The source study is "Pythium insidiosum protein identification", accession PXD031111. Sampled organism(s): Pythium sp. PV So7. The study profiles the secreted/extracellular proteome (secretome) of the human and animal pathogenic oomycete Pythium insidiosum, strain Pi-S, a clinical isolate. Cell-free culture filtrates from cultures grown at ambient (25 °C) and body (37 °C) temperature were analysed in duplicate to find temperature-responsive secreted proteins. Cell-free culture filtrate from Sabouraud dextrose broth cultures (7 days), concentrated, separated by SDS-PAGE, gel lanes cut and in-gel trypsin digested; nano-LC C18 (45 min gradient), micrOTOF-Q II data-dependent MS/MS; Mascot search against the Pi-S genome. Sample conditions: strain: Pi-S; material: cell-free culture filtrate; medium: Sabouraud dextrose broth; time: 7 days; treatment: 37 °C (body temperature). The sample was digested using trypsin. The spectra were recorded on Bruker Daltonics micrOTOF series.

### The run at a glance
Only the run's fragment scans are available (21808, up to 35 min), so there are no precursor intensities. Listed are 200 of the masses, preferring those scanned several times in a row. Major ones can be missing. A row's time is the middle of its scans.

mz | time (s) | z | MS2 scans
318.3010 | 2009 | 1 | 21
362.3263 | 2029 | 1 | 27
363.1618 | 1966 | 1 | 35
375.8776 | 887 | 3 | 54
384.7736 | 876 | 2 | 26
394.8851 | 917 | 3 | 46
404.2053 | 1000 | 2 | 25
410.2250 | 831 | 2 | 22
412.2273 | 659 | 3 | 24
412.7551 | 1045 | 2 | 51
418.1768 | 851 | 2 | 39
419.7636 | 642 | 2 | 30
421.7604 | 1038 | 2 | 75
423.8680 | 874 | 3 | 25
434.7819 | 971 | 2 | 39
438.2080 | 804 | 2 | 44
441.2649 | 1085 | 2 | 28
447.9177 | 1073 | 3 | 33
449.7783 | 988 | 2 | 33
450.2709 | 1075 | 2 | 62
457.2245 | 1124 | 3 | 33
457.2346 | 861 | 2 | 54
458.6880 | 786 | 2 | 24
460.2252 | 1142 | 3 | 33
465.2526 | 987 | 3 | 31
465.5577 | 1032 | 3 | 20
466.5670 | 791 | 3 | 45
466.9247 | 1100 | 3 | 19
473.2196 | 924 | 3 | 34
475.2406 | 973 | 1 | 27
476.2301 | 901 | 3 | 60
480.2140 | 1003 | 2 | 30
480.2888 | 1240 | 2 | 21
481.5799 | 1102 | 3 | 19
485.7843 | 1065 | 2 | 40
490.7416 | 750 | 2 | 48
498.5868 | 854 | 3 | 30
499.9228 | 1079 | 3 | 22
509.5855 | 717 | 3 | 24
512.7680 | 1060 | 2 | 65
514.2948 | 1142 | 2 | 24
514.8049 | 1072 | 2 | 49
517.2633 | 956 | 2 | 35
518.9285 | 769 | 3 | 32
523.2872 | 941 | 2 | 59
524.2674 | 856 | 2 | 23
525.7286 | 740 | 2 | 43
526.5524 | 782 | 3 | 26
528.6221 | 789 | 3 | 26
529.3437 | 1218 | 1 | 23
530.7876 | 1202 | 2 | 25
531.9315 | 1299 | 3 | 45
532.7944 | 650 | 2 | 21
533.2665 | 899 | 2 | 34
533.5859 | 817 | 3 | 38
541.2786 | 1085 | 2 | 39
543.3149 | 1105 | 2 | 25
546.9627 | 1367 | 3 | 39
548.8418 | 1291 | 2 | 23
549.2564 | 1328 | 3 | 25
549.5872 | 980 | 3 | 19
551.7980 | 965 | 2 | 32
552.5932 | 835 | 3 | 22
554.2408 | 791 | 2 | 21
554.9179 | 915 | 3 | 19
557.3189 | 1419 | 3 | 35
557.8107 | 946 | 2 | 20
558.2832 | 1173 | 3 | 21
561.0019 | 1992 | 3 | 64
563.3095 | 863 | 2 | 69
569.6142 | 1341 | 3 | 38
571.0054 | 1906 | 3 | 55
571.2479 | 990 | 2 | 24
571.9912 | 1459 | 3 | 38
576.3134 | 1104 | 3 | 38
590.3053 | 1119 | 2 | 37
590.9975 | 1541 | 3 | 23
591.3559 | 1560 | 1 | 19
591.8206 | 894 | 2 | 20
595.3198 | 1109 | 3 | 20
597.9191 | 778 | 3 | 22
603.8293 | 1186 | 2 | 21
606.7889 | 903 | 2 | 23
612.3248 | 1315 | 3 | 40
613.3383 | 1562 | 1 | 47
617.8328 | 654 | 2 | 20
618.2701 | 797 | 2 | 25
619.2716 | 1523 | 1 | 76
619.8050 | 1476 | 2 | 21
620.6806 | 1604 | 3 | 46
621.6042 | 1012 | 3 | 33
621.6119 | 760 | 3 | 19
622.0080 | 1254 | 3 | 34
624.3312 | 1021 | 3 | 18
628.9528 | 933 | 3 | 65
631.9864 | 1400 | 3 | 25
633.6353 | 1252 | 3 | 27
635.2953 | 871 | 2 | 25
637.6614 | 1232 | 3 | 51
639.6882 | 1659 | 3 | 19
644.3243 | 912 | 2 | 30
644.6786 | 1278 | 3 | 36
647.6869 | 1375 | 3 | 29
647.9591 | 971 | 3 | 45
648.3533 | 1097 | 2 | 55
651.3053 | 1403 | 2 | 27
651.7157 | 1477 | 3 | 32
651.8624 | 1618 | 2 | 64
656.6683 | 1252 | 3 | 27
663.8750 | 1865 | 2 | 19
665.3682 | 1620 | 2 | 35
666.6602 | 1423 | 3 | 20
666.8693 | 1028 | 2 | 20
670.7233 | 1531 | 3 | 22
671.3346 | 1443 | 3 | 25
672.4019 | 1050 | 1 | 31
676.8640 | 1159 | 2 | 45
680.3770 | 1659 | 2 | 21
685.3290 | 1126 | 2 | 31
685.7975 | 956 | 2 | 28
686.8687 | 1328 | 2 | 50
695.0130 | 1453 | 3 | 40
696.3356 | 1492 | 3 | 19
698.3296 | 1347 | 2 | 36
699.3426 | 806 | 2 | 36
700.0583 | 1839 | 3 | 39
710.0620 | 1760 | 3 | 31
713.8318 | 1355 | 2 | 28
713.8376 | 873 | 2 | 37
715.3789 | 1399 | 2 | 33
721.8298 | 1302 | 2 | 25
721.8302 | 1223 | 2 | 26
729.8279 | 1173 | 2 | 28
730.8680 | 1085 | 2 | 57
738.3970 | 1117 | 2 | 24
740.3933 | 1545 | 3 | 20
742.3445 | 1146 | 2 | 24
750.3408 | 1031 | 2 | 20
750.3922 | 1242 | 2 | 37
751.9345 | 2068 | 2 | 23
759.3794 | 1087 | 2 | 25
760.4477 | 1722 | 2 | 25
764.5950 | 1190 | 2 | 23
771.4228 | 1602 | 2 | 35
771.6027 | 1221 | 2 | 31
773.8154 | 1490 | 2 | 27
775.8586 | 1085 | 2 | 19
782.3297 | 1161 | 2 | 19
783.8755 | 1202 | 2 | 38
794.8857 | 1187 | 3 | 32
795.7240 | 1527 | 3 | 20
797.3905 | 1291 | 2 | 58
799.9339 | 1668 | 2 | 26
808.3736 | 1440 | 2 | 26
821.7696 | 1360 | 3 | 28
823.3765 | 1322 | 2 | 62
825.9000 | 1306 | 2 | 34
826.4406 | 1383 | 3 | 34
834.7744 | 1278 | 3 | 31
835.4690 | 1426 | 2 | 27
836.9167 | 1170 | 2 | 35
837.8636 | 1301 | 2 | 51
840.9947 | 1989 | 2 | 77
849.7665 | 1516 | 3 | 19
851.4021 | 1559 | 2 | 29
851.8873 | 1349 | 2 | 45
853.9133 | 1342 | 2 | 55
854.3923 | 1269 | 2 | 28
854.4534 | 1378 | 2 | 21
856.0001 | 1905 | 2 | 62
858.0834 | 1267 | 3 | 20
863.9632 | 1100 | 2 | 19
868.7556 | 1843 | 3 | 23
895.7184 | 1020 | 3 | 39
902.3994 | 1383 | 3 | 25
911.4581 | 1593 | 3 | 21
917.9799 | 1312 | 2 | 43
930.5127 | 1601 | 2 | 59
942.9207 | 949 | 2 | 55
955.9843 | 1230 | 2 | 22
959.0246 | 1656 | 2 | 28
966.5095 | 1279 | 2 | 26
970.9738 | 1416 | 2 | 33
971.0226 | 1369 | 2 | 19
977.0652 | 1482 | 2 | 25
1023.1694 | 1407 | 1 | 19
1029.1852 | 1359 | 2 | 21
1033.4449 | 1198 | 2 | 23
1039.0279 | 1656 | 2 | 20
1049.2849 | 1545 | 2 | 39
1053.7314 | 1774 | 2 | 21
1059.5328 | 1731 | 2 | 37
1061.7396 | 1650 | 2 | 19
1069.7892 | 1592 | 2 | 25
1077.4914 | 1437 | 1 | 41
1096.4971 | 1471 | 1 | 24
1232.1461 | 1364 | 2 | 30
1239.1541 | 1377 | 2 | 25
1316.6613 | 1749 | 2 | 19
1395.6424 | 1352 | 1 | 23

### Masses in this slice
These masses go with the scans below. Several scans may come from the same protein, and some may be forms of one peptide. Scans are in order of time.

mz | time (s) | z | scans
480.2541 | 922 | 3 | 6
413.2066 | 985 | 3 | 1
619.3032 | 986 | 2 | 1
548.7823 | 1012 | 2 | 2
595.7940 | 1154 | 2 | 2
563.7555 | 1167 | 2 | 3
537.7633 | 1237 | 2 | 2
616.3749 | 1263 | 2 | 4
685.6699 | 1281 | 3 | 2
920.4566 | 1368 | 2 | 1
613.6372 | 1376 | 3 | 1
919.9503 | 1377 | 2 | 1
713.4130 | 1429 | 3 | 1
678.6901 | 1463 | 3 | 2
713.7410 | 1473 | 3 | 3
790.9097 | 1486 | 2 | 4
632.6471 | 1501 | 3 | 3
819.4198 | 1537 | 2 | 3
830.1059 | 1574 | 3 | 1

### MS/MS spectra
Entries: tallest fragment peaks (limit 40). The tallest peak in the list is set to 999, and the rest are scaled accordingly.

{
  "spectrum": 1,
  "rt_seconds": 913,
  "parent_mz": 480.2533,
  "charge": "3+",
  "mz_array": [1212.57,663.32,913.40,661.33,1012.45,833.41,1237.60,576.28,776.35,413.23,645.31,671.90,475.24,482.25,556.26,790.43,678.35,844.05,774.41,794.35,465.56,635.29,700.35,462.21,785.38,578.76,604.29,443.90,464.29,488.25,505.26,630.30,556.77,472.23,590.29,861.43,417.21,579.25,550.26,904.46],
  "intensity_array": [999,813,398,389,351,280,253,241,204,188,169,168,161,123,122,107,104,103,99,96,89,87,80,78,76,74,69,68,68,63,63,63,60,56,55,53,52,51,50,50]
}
Match: AKFDAAGISYTHR selected as M+2
Probability correct: 99%
From: isocitrate dehydrogenase (NADP(+)) (P43SY_006377, A0AAD5M3P2, Pythium insidiosum)
Peak annotations: 663.32 = y5, 661.33 = b7, 833.41 = y7, 1237.60 = y11, 576.28 = y4, 413.23 = y3, 645.31 = y5-H2O, 774.41 = b8, 488.25 = y9++, 861.43 = b9, 417.21 = y7++, 904.46 = y8

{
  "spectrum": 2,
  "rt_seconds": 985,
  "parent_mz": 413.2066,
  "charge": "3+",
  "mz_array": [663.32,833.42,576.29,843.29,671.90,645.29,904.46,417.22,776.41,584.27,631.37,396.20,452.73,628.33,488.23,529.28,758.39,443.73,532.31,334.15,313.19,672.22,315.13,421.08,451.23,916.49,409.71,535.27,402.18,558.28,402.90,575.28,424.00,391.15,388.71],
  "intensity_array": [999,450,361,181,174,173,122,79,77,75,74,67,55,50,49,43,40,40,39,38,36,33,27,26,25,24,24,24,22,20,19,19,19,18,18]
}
Match: FDAAGISYTHR
Probability correct: 99%
From: isocitrate dehydrogenase (NADP(+)) (P43SY_006377, A0AAD5M3P2, Pythium insidiosum)
Peak annotations: 663.32 = y5, 833.42 = y7, 576.29 = y4, 904.46 = y8, 417.22 = y7++, 776.41 = y6, 452.73 = y8++, 758.39 = y6-H2O, 443.73 = y8-H2O++, 313.19 = int(AAGI), 402.18 = int(YTH), 558.28 = y4-H2O, 575.28 = b6, 388.71 = y6++

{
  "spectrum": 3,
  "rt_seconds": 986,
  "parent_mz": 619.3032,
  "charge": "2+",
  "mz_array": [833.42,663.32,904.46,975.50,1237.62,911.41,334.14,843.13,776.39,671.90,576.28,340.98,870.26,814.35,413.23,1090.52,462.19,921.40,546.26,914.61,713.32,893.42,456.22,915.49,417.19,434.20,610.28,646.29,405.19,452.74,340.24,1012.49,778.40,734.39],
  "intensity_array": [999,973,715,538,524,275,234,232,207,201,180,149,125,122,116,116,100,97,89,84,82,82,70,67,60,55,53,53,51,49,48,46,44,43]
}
The same neutral mass as scan 2, at another charge and at about the same time. Shared peaks include scan 2's y4, y5, y6, y7, y8 and y8++.
Match: FDAAGISYTHR
Probability correct: 99%
From: isocitrate dehydrogenase (NADP(+)) (P43SY_006377, A0AAD5M3P2, Pythium insidiosum)
Peak annotations: 833.42 = y7, 663.32 = y5, 904.46 = y8, 975.50 = y9, 334.14 = b3, 776.39 = y6, 576.28 = y4, 413.23 = y3, 1090.52 = y10, 462.19 = b5, 434.20 = a5, 646.29 = y5-NH3, 452.74 = y8++

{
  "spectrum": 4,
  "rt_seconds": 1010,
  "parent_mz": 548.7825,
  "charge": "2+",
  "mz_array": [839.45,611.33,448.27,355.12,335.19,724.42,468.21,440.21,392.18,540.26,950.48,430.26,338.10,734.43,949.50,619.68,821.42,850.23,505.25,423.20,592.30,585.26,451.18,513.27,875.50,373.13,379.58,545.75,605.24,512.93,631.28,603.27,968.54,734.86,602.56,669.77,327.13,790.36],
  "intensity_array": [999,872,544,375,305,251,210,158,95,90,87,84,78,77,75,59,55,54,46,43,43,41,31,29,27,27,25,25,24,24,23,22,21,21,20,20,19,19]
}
Match: EQDLYLSTK
Probability correct: 99%
From: isocitrate dehydrogenase (NADP(+)) (P43SY_006377, A0AAD5M3P2, Pythium insidiosum)
Peak annotations: 839.45 = y7, 611.33 = y5, 448.27 = y4, 355.12 = b3-H2O, 335.19 = y3, 724.42 = y6, 468.21 = b4-H2O, 392.18 = int(DLY), 540.26 = prec-NH3++, 950.48 = y8-NH3, 430.26 = y4-H2O, 949.50 = y8-H2O, 373.13 = b3

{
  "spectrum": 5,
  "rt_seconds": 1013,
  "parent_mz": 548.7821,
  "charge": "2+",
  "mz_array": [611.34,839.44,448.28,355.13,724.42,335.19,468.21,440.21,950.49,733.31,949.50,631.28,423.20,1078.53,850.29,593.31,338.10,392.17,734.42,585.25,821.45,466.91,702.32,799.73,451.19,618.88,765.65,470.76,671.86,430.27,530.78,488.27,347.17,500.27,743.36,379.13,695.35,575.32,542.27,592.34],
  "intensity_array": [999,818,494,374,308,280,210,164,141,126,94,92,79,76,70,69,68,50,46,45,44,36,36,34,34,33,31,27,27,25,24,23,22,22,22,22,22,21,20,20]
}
Same precursor as scan 4 and at about the same time. The peaks in common include that scan's y3, y4, y5, y6 and y7.
Match: EQDLYLSTK
Probability correct: 99%
From: isocitrate dehydrogenase (NADP(+)) (P43SY_006377, A0AAD5M3P2, Pythium insidiosum)
Peak annotations: 611.34 = y5, 839.44 = y7, 448.28 = y4, 355.13 = b3-H2O, 724.42 = y6, 335.19 = y3, 468.21 = b4-H2O, 950.49 = y8-NH3, 949.50 = y8-H2O, 631.28 = b5-H2O, 821.45 = y7-H2O, 430.27 = y4-H2O

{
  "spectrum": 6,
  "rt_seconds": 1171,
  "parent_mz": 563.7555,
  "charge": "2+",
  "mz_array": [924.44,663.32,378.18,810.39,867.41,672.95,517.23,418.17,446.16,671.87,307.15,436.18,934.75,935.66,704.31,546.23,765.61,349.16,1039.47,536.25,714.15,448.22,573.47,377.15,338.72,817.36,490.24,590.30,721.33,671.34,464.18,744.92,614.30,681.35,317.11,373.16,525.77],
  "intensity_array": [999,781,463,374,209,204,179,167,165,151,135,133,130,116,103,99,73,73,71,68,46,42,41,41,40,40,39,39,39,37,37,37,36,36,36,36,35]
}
Match: SDGGFVWAC(cam)K
Probability correct: 99%
From: isocitrate dehydrogenase (NADP(+)) (P43SY_006377, A0AAD5M3P2, Pythium insidiosum)
Peak annotations: 924.44 = y8, 663.32 = y5, 378.18 = y3, 810.39 = y6, 867.41 = y7, 446.16 = b5-H2O, 1039.47 = y9, 377.15 = int(DGGF), 490.24 = int(GFVW), 464.18 = b5, 317.11 = b4

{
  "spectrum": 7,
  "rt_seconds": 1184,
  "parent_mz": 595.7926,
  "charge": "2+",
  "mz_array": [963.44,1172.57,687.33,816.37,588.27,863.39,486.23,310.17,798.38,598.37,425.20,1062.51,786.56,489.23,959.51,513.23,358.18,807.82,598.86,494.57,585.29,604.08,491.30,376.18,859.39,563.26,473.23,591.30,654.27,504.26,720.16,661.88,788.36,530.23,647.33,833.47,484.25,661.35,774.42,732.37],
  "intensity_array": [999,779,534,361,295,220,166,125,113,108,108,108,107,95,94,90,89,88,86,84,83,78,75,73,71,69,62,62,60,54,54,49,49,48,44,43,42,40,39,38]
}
Match: QVFEVYDYK
Probability correct: 99%
From: isocitrate dehydrogenase (NADP(+)) (P43SY_006377, A0AAD5M3P2, Pythium insidiosum)
Peak annotations: 963.44 = y7, 687.33 = y5, 816.37 = y6, 588.27 = y4, 863.39 = b7-H2O, 310.17 = y2, 425.20 = y3, 1062.51 = y8, 358.18 = b3-NH3

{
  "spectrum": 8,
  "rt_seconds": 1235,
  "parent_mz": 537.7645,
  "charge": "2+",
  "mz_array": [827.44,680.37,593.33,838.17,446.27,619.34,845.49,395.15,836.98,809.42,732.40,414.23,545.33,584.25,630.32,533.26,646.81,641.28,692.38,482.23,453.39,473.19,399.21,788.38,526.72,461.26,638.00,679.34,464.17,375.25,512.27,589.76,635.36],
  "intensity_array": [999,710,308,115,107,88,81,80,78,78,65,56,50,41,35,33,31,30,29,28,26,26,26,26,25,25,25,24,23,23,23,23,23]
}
Match: SC(cam)FSFALSR
Probability correct: 90%
From: isocitrate dehydrogenase (NADP(+)) (P43SY_006377, A0AAD5M3P2, Pythium insidiosum)
Peak annotations: 827.44 = y7, 680.37 = y6, 593.33 = y5, 446.27 = y4, 395.15 = b3, 809.42 = y7-H2O, 414.23 = y7++, 464.17 = b4-H2O

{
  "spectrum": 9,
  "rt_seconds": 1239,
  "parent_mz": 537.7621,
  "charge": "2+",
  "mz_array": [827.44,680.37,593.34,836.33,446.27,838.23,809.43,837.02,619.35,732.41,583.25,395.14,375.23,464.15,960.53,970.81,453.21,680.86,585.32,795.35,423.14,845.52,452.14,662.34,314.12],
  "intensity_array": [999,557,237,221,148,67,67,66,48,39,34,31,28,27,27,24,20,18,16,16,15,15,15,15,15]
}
Same precursor as scan 8 and at about the same time. The peaks in common include that scan's b3, y4, y5, y6 and y7.
Match: SC(cam)FSFALSR
Probability correct: 99%
From: isocitrate dehydrogenase (NADP(+)) (P43SY_006377, A0AAD5M3P2, Pythium insidiosum)
Peak annotations: 827.44 = y7, 680.37 = y6, 593.34 = y5, 446.27 = y4, 809.43 = y7-H2O, 395.14 = b3, 375.23 = y3, 464.15 = b4-H2O, 795.35 = b7-H2O

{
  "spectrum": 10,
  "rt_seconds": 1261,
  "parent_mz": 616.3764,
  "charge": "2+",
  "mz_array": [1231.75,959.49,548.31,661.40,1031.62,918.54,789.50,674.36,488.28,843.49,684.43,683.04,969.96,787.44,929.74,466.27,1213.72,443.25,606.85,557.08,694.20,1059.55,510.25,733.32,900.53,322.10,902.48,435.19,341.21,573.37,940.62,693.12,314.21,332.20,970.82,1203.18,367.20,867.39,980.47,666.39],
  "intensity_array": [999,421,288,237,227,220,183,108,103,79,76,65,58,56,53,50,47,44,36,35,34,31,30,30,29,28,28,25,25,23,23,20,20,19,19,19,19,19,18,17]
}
Match: SLIEKLPYIR
Probability correct: 99%
From: Elicitin-like protein (P43SY_001929, A0AAD5MAG7, Pythium insidiosum)
Peak annotations: 1231.75 = prec, 548.31 = y4, 661.40 = y5, 1031.62 = y8, 918.54 = y7, 789.50 = y6, 684.43 = b6, 443.25 = b4, 900.53 = y7-H2O, 314.21 = b3

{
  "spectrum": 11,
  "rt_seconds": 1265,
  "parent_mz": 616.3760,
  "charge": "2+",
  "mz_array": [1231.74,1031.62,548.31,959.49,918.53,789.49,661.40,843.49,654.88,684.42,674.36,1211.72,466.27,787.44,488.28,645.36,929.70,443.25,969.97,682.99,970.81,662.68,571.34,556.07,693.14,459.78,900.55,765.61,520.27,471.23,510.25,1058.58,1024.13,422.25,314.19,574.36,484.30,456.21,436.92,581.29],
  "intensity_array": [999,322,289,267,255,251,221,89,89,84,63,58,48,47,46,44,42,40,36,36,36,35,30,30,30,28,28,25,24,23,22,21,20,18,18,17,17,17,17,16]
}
Same precursor as scan 10 and at about the same time. Recurring here: scan 10's b4, b6, y4, y5, y6, y7 and y8.
Match: SLIEKLPYIR
Probability correct: 99%
From: Elicitin-like protein (P43SY_001929, A0AAD5MAG7, Pythium insidiosum)
Peak annotations: 1031.62 = y8, 548.31 = y4, 918.53 = y7, 789.49 = y6, 661.40 = y5, 684.42 = b6, 443.25 = b4, 571.34 = b5, 459.78 = y7++, 900.55 = y7-H2O

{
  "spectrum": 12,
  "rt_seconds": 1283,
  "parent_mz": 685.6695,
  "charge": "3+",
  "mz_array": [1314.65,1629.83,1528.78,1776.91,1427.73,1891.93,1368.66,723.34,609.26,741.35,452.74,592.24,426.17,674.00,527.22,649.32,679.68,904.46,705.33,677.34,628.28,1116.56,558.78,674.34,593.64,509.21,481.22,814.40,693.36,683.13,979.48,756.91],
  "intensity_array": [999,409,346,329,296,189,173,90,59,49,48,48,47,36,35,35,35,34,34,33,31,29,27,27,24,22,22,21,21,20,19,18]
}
Match: no reliable match

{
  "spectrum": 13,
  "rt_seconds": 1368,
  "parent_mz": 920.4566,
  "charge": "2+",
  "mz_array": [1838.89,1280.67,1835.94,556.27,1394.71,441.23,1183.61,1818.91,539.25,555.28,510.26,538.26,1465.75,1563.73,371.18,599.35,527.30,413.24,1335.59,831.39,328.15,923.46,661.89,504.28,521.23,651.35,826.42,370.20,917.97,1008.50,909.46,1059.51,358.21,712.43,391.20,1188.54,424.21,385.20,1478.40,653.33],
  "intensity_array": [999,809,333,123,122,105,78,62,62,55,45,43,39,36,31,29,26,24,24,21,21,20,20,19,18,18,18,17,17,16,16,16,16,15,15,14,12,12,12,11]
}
Match: FKDIFEEVYQTEYK selected as M+1
Probability correct: 90%
From: isocitrate dehydrogenase (NADP(+)) (P43SY_006377, A0AAD5M3P2, Pythium insidiosum)
Peak annotations: 1563.73 = y12, 1335.59 = y10, 831.39 = y6, 504.28 = b4, 651.35 = b5, 1008.50 = b8, 1059.51 = y8, 391.20 = b3, 1188.54 = y9

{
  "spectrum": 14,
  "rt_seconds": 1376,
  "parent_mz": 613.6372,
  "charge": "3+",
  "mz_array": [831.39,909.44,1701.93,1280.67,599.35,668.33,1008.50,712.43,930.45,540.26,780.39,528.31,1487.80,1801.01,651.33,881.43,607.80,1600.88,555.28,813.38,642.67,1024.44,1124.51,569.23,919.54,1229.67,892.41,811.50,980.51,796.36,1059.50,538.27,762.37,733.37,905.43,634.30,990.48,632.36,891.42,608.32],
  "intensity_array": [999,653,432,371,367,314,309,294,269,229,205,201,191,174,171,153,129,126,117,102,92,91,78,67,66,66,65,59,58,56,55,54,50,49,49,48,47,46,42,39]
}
Match: FKDIFEEVYQTEYK
Probability correct: 90%
From: isocitrate dehydrogenase (NADP(+)) (P43SY_006377, A0AAD5M3P2, Pythium insidiosum)
Peak annotations: 831.39 = y6, 909.44 = b7, 668.33 = y5, 1008.50 = b8, 930.45 = y7, 540.26 = y4, 780.39 = b6, 813.38 = y6-H2O, 892.41 = b7-NH3, 980.51 = a8, 1059.50 = y8, 762.37 = b6-H2O, 990.48 = b8-H2O, 891.42 = b7-H2O

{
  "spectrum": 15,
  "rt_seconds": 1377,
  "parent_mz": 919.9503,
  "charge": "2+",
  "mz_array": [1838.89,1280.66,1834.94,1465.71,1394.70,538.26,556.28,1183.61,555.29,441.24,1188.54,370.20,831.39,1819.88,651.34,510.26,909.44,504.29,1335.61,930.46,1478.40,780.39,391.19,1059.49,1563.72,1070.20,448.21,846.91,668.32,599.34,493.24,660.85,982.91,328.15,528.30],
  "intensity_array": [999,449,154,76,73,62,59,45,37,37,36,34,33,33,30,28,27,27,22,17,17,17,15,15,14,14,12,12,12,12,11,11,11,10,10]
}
Same neutral mass as scan 14, at another charge and at about the same time. Recurring here: that scan's b6, b7, y5, y6, y7 and y8.
Match: FKDIFEEVYQTEYK
Probability correct: 90%
From: isocitrate dehydrogenase (NADP(+)) (P43SY_006377, A0AAD5M3P2, Pythium insidiosum)
Peak annotations: 1838.89 = prec, 1188.54 = y9, 831.39 = y6, 651.34 = b5, 909.44 = b7, 504.29 = b4, 1335.61 = y10, 930.46 = y7, 780.39 = b6, 391.19 = b3, 1059.49 = y8, 1563.72 = y12, 846.91 = b13++, 668.32 = y5

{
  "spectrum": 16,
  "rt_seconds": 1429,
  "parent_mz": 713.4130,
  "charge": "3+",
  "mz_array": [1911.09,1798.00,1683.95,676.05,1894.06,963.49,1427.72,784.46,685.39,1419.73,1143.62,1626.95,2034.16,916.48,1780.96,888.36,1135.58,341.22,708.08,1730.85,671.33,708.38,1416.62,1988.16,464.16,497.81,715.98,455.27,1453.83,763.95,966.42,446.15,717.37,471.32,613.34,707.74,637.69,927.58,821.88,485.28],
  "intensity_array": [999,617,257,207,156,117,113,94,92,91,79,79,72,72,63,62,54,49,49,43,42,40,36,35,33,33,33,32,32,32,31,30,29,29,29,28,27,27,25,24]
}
Match: NILNGTVFREPIVISNVPR
Probability correct: 99%
From: isocitrate dehydrogenase (NADP(+)) (P43SY_006377, A0AAD5M3P2, Pythium insidiosum)
Peak annotations: 1911.09 = y17, 1798.00 = y16, 1683.95 = y15, 1894.06 = y17-NH3, 784.46 = y7, 685.39 = y6, 1626.95 = y14, 1780.96 = y16-NH3, 341.22 = b3, 497.81 = y9++, 1453.83 = b13, 613.34 = b6, 707.74 = prec-NH3+++, 485.28 = y4

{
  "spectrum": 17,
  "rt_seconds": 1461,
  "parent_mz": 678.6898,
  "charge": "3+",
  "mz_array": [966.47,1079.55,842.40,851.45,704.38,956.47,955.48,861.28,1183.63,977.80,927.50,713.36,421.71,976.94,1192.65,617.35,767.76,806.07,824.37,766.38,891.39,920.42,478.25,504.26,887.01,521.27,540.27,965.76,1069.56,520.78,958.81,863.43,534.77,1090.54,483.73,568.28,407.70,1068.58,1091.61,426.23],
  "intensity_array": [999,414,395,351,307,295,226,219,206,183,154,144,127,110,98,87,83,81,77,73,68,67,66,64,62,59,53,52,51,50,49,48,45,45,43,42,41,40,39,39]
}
Match: GKLDGNQELIDFSLDLEK
Probability correct: 90%
From: isocitrate dehydrogenase (NADP(+)) (P43SY_006377, A0AAD5M3P2, Pythium insidiosum)
Peak annotations: 966.47 = y8, 1079.55 = y9, 842.40 = b8, 851.45 = y7, 704.38 = y6, 955.48 = b9, 713.36 = b7, 1192.65 = y10, 617.35 = y5, 824.37 = b8-H2O, 478.25 = b9++, 504.26 = y4, 540.27 = y9++, 483.73 = y8++, 568.28 = b6-NH3, 1068.58 = b10, 426.23 = y7++

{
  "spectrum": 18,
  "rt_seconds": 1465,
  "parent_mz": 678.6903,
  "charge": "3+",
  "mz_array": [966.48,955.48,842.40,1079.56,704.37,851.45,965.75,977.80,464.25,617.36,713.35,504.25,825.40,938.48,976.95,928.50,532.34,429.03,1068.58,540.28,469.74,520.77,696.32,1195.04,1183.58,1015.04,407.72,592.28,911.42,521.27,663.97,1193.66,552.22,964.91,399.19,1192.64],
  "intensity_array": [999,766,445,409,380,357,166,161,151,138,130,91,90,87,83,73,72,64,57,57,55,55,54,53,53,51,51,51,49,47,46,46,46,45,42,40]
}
Same precursor as scan 17 and at about the same time. The peaks in common include scan 17's b10, y5, y6, y7, y8, y9, y9++ and y10.
Match: GKLDGNQELIDFSLDLEK
Probability correct: 90%
From: isocitrate dehydrogenase (NADP(+)) (P43SY_006377, A0AAD5M3P2, Pythium insidiosum)
Peak annotations: 966.48 = y8, 955.48 = b9, 842.40 = b8, 1079.56 = y9, 704.37 = y6, 851.45 = y7, 617.36 = y5, 713.35 = b7, 938.48 = b9-NH3, 1068.58 = b10, 540.28 = y9++, 469.74 = b9-NH3++, 696.32 = b7-NH3, 1183.58 = b11, 1192.64 = y10

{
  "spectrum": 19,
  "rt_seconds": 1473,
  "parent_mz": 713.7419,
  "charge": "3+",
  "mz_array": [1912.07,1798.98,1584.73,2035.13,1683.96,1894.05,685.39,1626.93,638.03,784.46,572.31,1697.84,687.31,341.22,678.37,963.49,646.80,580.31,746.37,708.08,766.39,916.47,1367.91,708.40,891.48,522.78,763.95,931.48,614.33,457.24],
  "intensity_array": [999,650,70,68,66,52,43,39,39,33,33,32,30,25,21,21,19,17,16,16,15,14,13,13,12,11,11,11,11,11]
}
Relative to scan 16, the neutral mass is about 0.99 Da heavier. The peaks in common include scan 16's b3, y6, y7, y14 and y15. Shifted by that mass: scan 16's y16 to 1798.98, y17 to 1912.07.
Match: NILN(deam)GTVFREPIVISNVPR
Probability correct: 75%
From: isocitrate dehydrogenase (NADP(+)) (P43SY_006377, A0AAD5M3P2, Pythium insidiosum), if the peptide is right
Peak annotations: 1912.07 = y17, 1798.98 = y16, 1683.96 = y15, 1894.05 = y17-H2O, 685.39 = y6, 1626.93 = y14, 638.03 = y17+++, 784.46 = y7, 572.31 = y5, 341.22 = b3, 678.37 = b12++, 891.48 = y16-NH3++

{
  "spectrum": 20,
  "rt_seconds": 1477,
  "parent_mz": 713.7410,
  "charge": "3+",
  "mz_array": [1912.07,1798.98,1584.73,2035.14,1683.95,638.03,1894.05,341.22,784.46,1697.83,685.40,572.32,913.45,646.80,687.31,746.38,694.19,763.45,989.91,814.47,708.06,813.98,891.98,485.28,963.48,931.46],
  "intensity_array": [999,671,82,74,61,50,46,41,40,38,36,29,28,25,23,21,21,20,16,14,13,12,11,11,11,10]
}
Relative to scan 16, this peptide measures about 0.98 Da heavier. Shared peaks include scan 16's b3, y4, y6, y7 and y15. Moved by the same mass: scan 16's y16 to 1798.98, y17 to 1912.07.
Match: NILN(deam)GTVFREPIVISNVPR
Probability correct: 70%
Also possible: NILNGTVFREPIVISNVPR selected as M+1 25%
Either deamidation, or the instrument picked a heavier isotope.
From: isocitrate dehydrogenase (NADP(+)) (P43SY_006377, A0AAD5M3P2, Pythium insidiosum)
Peak annotations under the best match: 1912.07 = y17, 1798.98 = y16, 1683.95 = y15, 638.03 = y17+++, 1894.05 = y17-H2O, 341.22 = b3, 784.46 = y7, 685.40 = y6, 572.32 = y5, 763.45 = y13++, 708.06 = prec-NH3+++, 813.98 = y14++, 485.28 = y4

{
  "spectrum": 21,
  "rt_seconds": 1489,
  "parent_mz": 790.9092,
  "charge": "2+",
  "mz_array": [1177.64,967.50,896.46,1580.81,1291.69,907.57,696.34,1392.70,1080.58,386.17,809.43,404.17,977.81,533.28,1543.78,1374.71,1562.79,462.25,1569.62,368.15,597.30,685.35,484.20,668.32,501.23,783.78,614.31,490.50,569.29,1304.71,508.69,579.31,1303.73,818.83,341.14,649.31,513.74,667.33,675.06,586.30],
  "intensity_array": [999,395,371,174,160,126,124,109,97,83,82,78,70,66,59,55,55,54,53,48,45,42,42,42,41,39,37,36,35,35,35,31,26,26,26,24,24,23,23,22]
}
Match: TSTNPIASIYAWTR
Probability correct: 99%
From: isocitrate dehydrogenase (NADP(+)) (P43SY_006377, A0AAD5M3P2, Pythium insidiosum)
Peak annotations: 1177.64 = y10, 967.50 = y8, 896.46 = y7, 1580.81 = prec, 1291.69 = y11, 696.34 = y5, 1392.70 = y12, 1080.58 = y9, 386.17 = b4-H2O, 809.43 = y6, 404.17 = b4, 533.28 = y4, 1374.71 = y12-H2O, 462.25 = y3, 597.30 = b6-NH3, 685.35 = b7, 484.20 = b5-NH3, 668.32 = b7-NH3, 501.23 = b5, 614.31 = b6, 667.33 = b7-H2O

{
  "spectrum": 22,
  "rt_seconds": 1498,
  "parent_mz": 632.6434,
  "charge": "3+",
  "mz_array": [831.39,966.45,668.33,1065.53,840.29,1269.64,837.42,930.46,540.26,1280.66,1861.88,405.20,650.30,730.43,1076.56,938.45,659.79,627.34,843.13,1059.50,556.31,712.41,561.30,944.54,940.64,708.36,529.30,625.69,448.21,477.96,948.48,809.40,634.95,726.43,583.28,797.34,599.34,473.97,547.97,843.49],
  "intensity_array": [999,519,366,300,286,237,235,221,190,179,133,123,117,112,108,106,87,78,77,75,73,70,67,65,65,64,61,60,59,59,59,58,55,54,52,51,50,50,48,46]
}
Against scan 14, the neutral mass is about 57.02 Da heavier. Recurring here: scan 14's y4, y5, y6, y7 and y8. Moved by the same mass: that scan's b6 to 837.42, b7 to 966.45, b8 to 1065.53.
Match: (cam)-FKDIFEEVYQTEYK
Probability correct: 60%
Also possible: FKD(cam)IFEEVYQTEYK 5%
The doubt is over which residue is modified.
From: isocitrate dehydrogenase (NADP(+)) (P43SY_006377, A0AAD5M3P2, Pythium insidiosum), if the peptide is right
Peak annotations under the best match: 831.39 = y6, 966.45 = b7, 668.33 = y5, 1065.53 = b8, 837.42 = b6, 930.46 = y7, 540.26 = y4, 650.30 = y5-H2O, 659.79 = y10-NH3++, 1059.50 = y8, 561.30 = b4, 708.36 = b5, 448.21 = b3

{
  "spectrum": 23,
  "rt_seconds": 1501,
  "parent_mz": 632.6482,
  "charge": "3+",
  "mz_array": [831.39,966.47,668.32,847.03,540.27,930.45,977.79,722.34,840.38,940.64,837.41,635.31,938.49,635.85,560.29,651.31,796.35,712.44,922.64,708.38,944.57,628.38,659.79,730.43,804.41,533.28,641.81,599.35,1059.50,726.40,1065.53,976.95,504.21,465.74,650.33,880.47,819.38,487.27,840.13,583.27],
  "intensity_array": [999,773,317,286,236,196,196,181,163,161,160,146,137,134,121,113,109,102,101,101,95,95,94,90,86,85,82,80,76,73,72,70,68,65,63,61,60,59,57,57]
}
Match: (cam)-FKDIFEEVYQTEYK
Probability correct: 25%
From: isocitrate dehydrogenase (NADP(+)) (P43SY_006377, A0AAD5M3P2, Pythium insidiosum), if the peptide is right
Peak annotations: 831.39 = y6, 966.47 = b7, 668.32 = y5, 540.27 = y4, 930.45 = y7, 837.41 = b6, 651.31 = y5-NH3, 708.38 = b5, 659.79 = y10-NH3++, 1059.50 = y8, 1065.53 = b8, 465.74 = y7++, 650.33 = y5-H2O

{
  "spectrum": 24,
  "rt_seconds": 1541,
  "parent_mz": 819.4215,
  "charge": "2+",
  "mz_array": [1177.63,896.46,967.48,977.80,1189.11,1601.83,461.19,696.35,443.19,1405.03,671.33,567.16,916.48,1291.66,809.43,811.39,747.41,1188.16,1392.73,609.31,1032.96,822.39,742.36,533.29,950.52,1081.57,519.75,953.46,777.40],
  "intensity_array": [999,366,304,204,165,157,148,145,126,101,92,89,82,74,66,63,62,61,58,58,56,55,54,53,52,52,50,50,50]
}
Compared with scan 21, the neutral mass is about 57.02 Da heavier. The peaks in common include scan 21's y4, y5, y6, y7, y8, y10, y11 and y12. Moved by the same mass: that scan's b4 to 461.19, b6 to 671.33, b7 to 742.36.
Match: (cam)-TSTNPIASIYAWTR
Probability correct: 70%
From: isocitrate dehydrogenase (NADP(+)) (P43SY_006377, A0AAD5M3P2, Pythium insidiosum), if the peptide is right
Peak annotations: 1177.63 = y10, 896.46 = y7, 967.48 = y8, 461.19 = b4, 696.35 = y5, 443.19 = b4-H2O, 671.33 = b6, 1291.66 = y11, 809.43 = y6, 811.39 = b8-H2O, 1392.73 = y12, 742.36 = b7, 533.29 = y4

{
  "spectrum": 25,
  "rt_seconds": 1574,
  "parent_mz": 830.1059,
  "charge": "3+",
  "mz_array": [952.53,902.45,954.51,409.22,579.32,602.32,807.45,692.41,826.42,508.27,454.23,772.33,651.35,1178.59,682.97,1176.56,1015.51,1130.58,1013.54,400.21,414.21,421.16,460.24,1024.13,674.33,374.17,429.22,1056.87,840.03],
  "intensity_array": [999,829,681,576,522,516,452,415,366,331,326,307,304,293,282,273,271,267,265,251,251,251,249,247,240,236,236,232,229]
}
Match: YIHPYLDLNIEYFDLGLPHR
Probability correct: 90%
From: isocitrate dehydrogenase (NADP(+)) (P43SY_006377, A0AAD5M3P2, Pythium insidiosum)
Peak annotations: 902.45 = b7, 954.51 = y8, 602.32 = int(PYLDL), 807.45 = y7, 692.41 = y6, 508.27 = b8++, 1015.51 = b8, 414.21 = b3, 674.33 = b5

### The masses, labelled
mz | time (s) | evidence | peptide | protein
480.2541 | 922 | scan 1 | AKFDAAGISYTHR selected as M+2 | isocitrate dehydrogenase (NADP(+)) (A0AAD5M3P2)
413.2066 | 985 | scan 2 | FDAAGISYTHR | isocitrate dehydrogenase (NADP(+)) (A0AAD5M3P2)
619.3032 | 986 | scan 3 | FDAAGISYTHR | isocitrate dehydrogenase (NADP(+)) (A0AAD5M3P2)
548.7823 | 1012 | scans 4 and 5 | EQDLYLSTK | isocitrate dehydrogenase (NADP(+)) (A0AAD5M3P2)
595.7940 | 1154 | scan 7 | QVFEVYDYK | isocitrate dehydrogenase (NADP(+)) (A0AAD5M3P2)
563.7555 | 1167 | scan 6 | SDGGFVWAC(cam)K | isocitrate dehydrogenase (NADP(+)) (A0AAD5M3P2)
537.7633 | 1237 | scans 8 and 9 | SC(cam)FSFALSR | isocitrate dehydrogenase (NADP(+)) (A0AAD5M3P2)
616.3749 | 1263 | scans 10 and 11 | SLIEKLPYIR | Elicitin-like protein (A0AAD5MAG7)
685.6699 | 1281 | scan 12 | unknown | -
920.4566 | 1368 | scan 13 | FKDIFEEVYQTEYK selected as M+1 | isocitrate dehydrogenase (NADP(+)) (A0AAD5M3P2)
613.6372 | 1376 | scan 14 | FKDIFEEVYQTEYK | isocitrate dehydrogenase (NADP(+)) (A0AAD5M3P2)
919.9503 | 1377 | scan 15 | FKDIFEEVYQTEYK | isocitrate dehydrogenase (NADP(+)) (A0AAD5M3P2)
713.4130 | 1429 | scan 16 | NILNGTVFREPIVISNVPR | isocitrate dehydrogenase (NADP(+)) (A0AAD5M3P2)
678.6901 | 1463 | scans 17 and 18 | GKLDGNQELIDFSLDLEK | isocitrate dehydrogenase (NADP(+)) (A0AAD5M3P2)
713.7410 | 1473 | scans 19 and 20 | NILN(deam)GTVFREPIVISNVPR (uncertain) | isocitrate dehydrogenase (NADP(+)) (A0AAD5M3P2), if the peptide is right
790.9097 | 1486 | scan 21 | TSTNPIASIYAWTR | isocitrate dehydrogenase (NADP(+)) (A0AAD5M3P2)
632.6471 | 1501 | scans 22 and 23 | (cam)-FKDIFEEVYQTEYK (uncertain) | isocitrate dehydrogenase (NADP(+)) (A0AAD5M3P2), if the peptide is right
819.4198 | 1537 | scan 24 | (cam)-TSTNPIASIYAWTR (uncertain) | isocitrate dehydrogenase (NADP(+)) (A0AAD5M3P2), if the peptide is right
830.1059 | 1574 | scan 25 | YIHPYLDLNIEYFDLGLPHR | isocitrate dehydrogenase (NADP(+)) (A0AAD5M3P2)

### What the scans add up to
- Scans 1, 2, 3, 4, 5, 6, 7, 8, 9, 13, 14, 15, 16, 17, 18, 20, 21 and 25: 11 peptides of isocitrate dehydrogenase (NADP(+)) (P43SY_006377, A0AAD5M3P2, Pythium insidiosum). These scans cover residues 54-73, 125-143, 189-197, 218-235, 246-272, 284-293, 348-361 and 367-384 of its 1332 residues. Scans 19, 22, 23 and 24 may belong here too.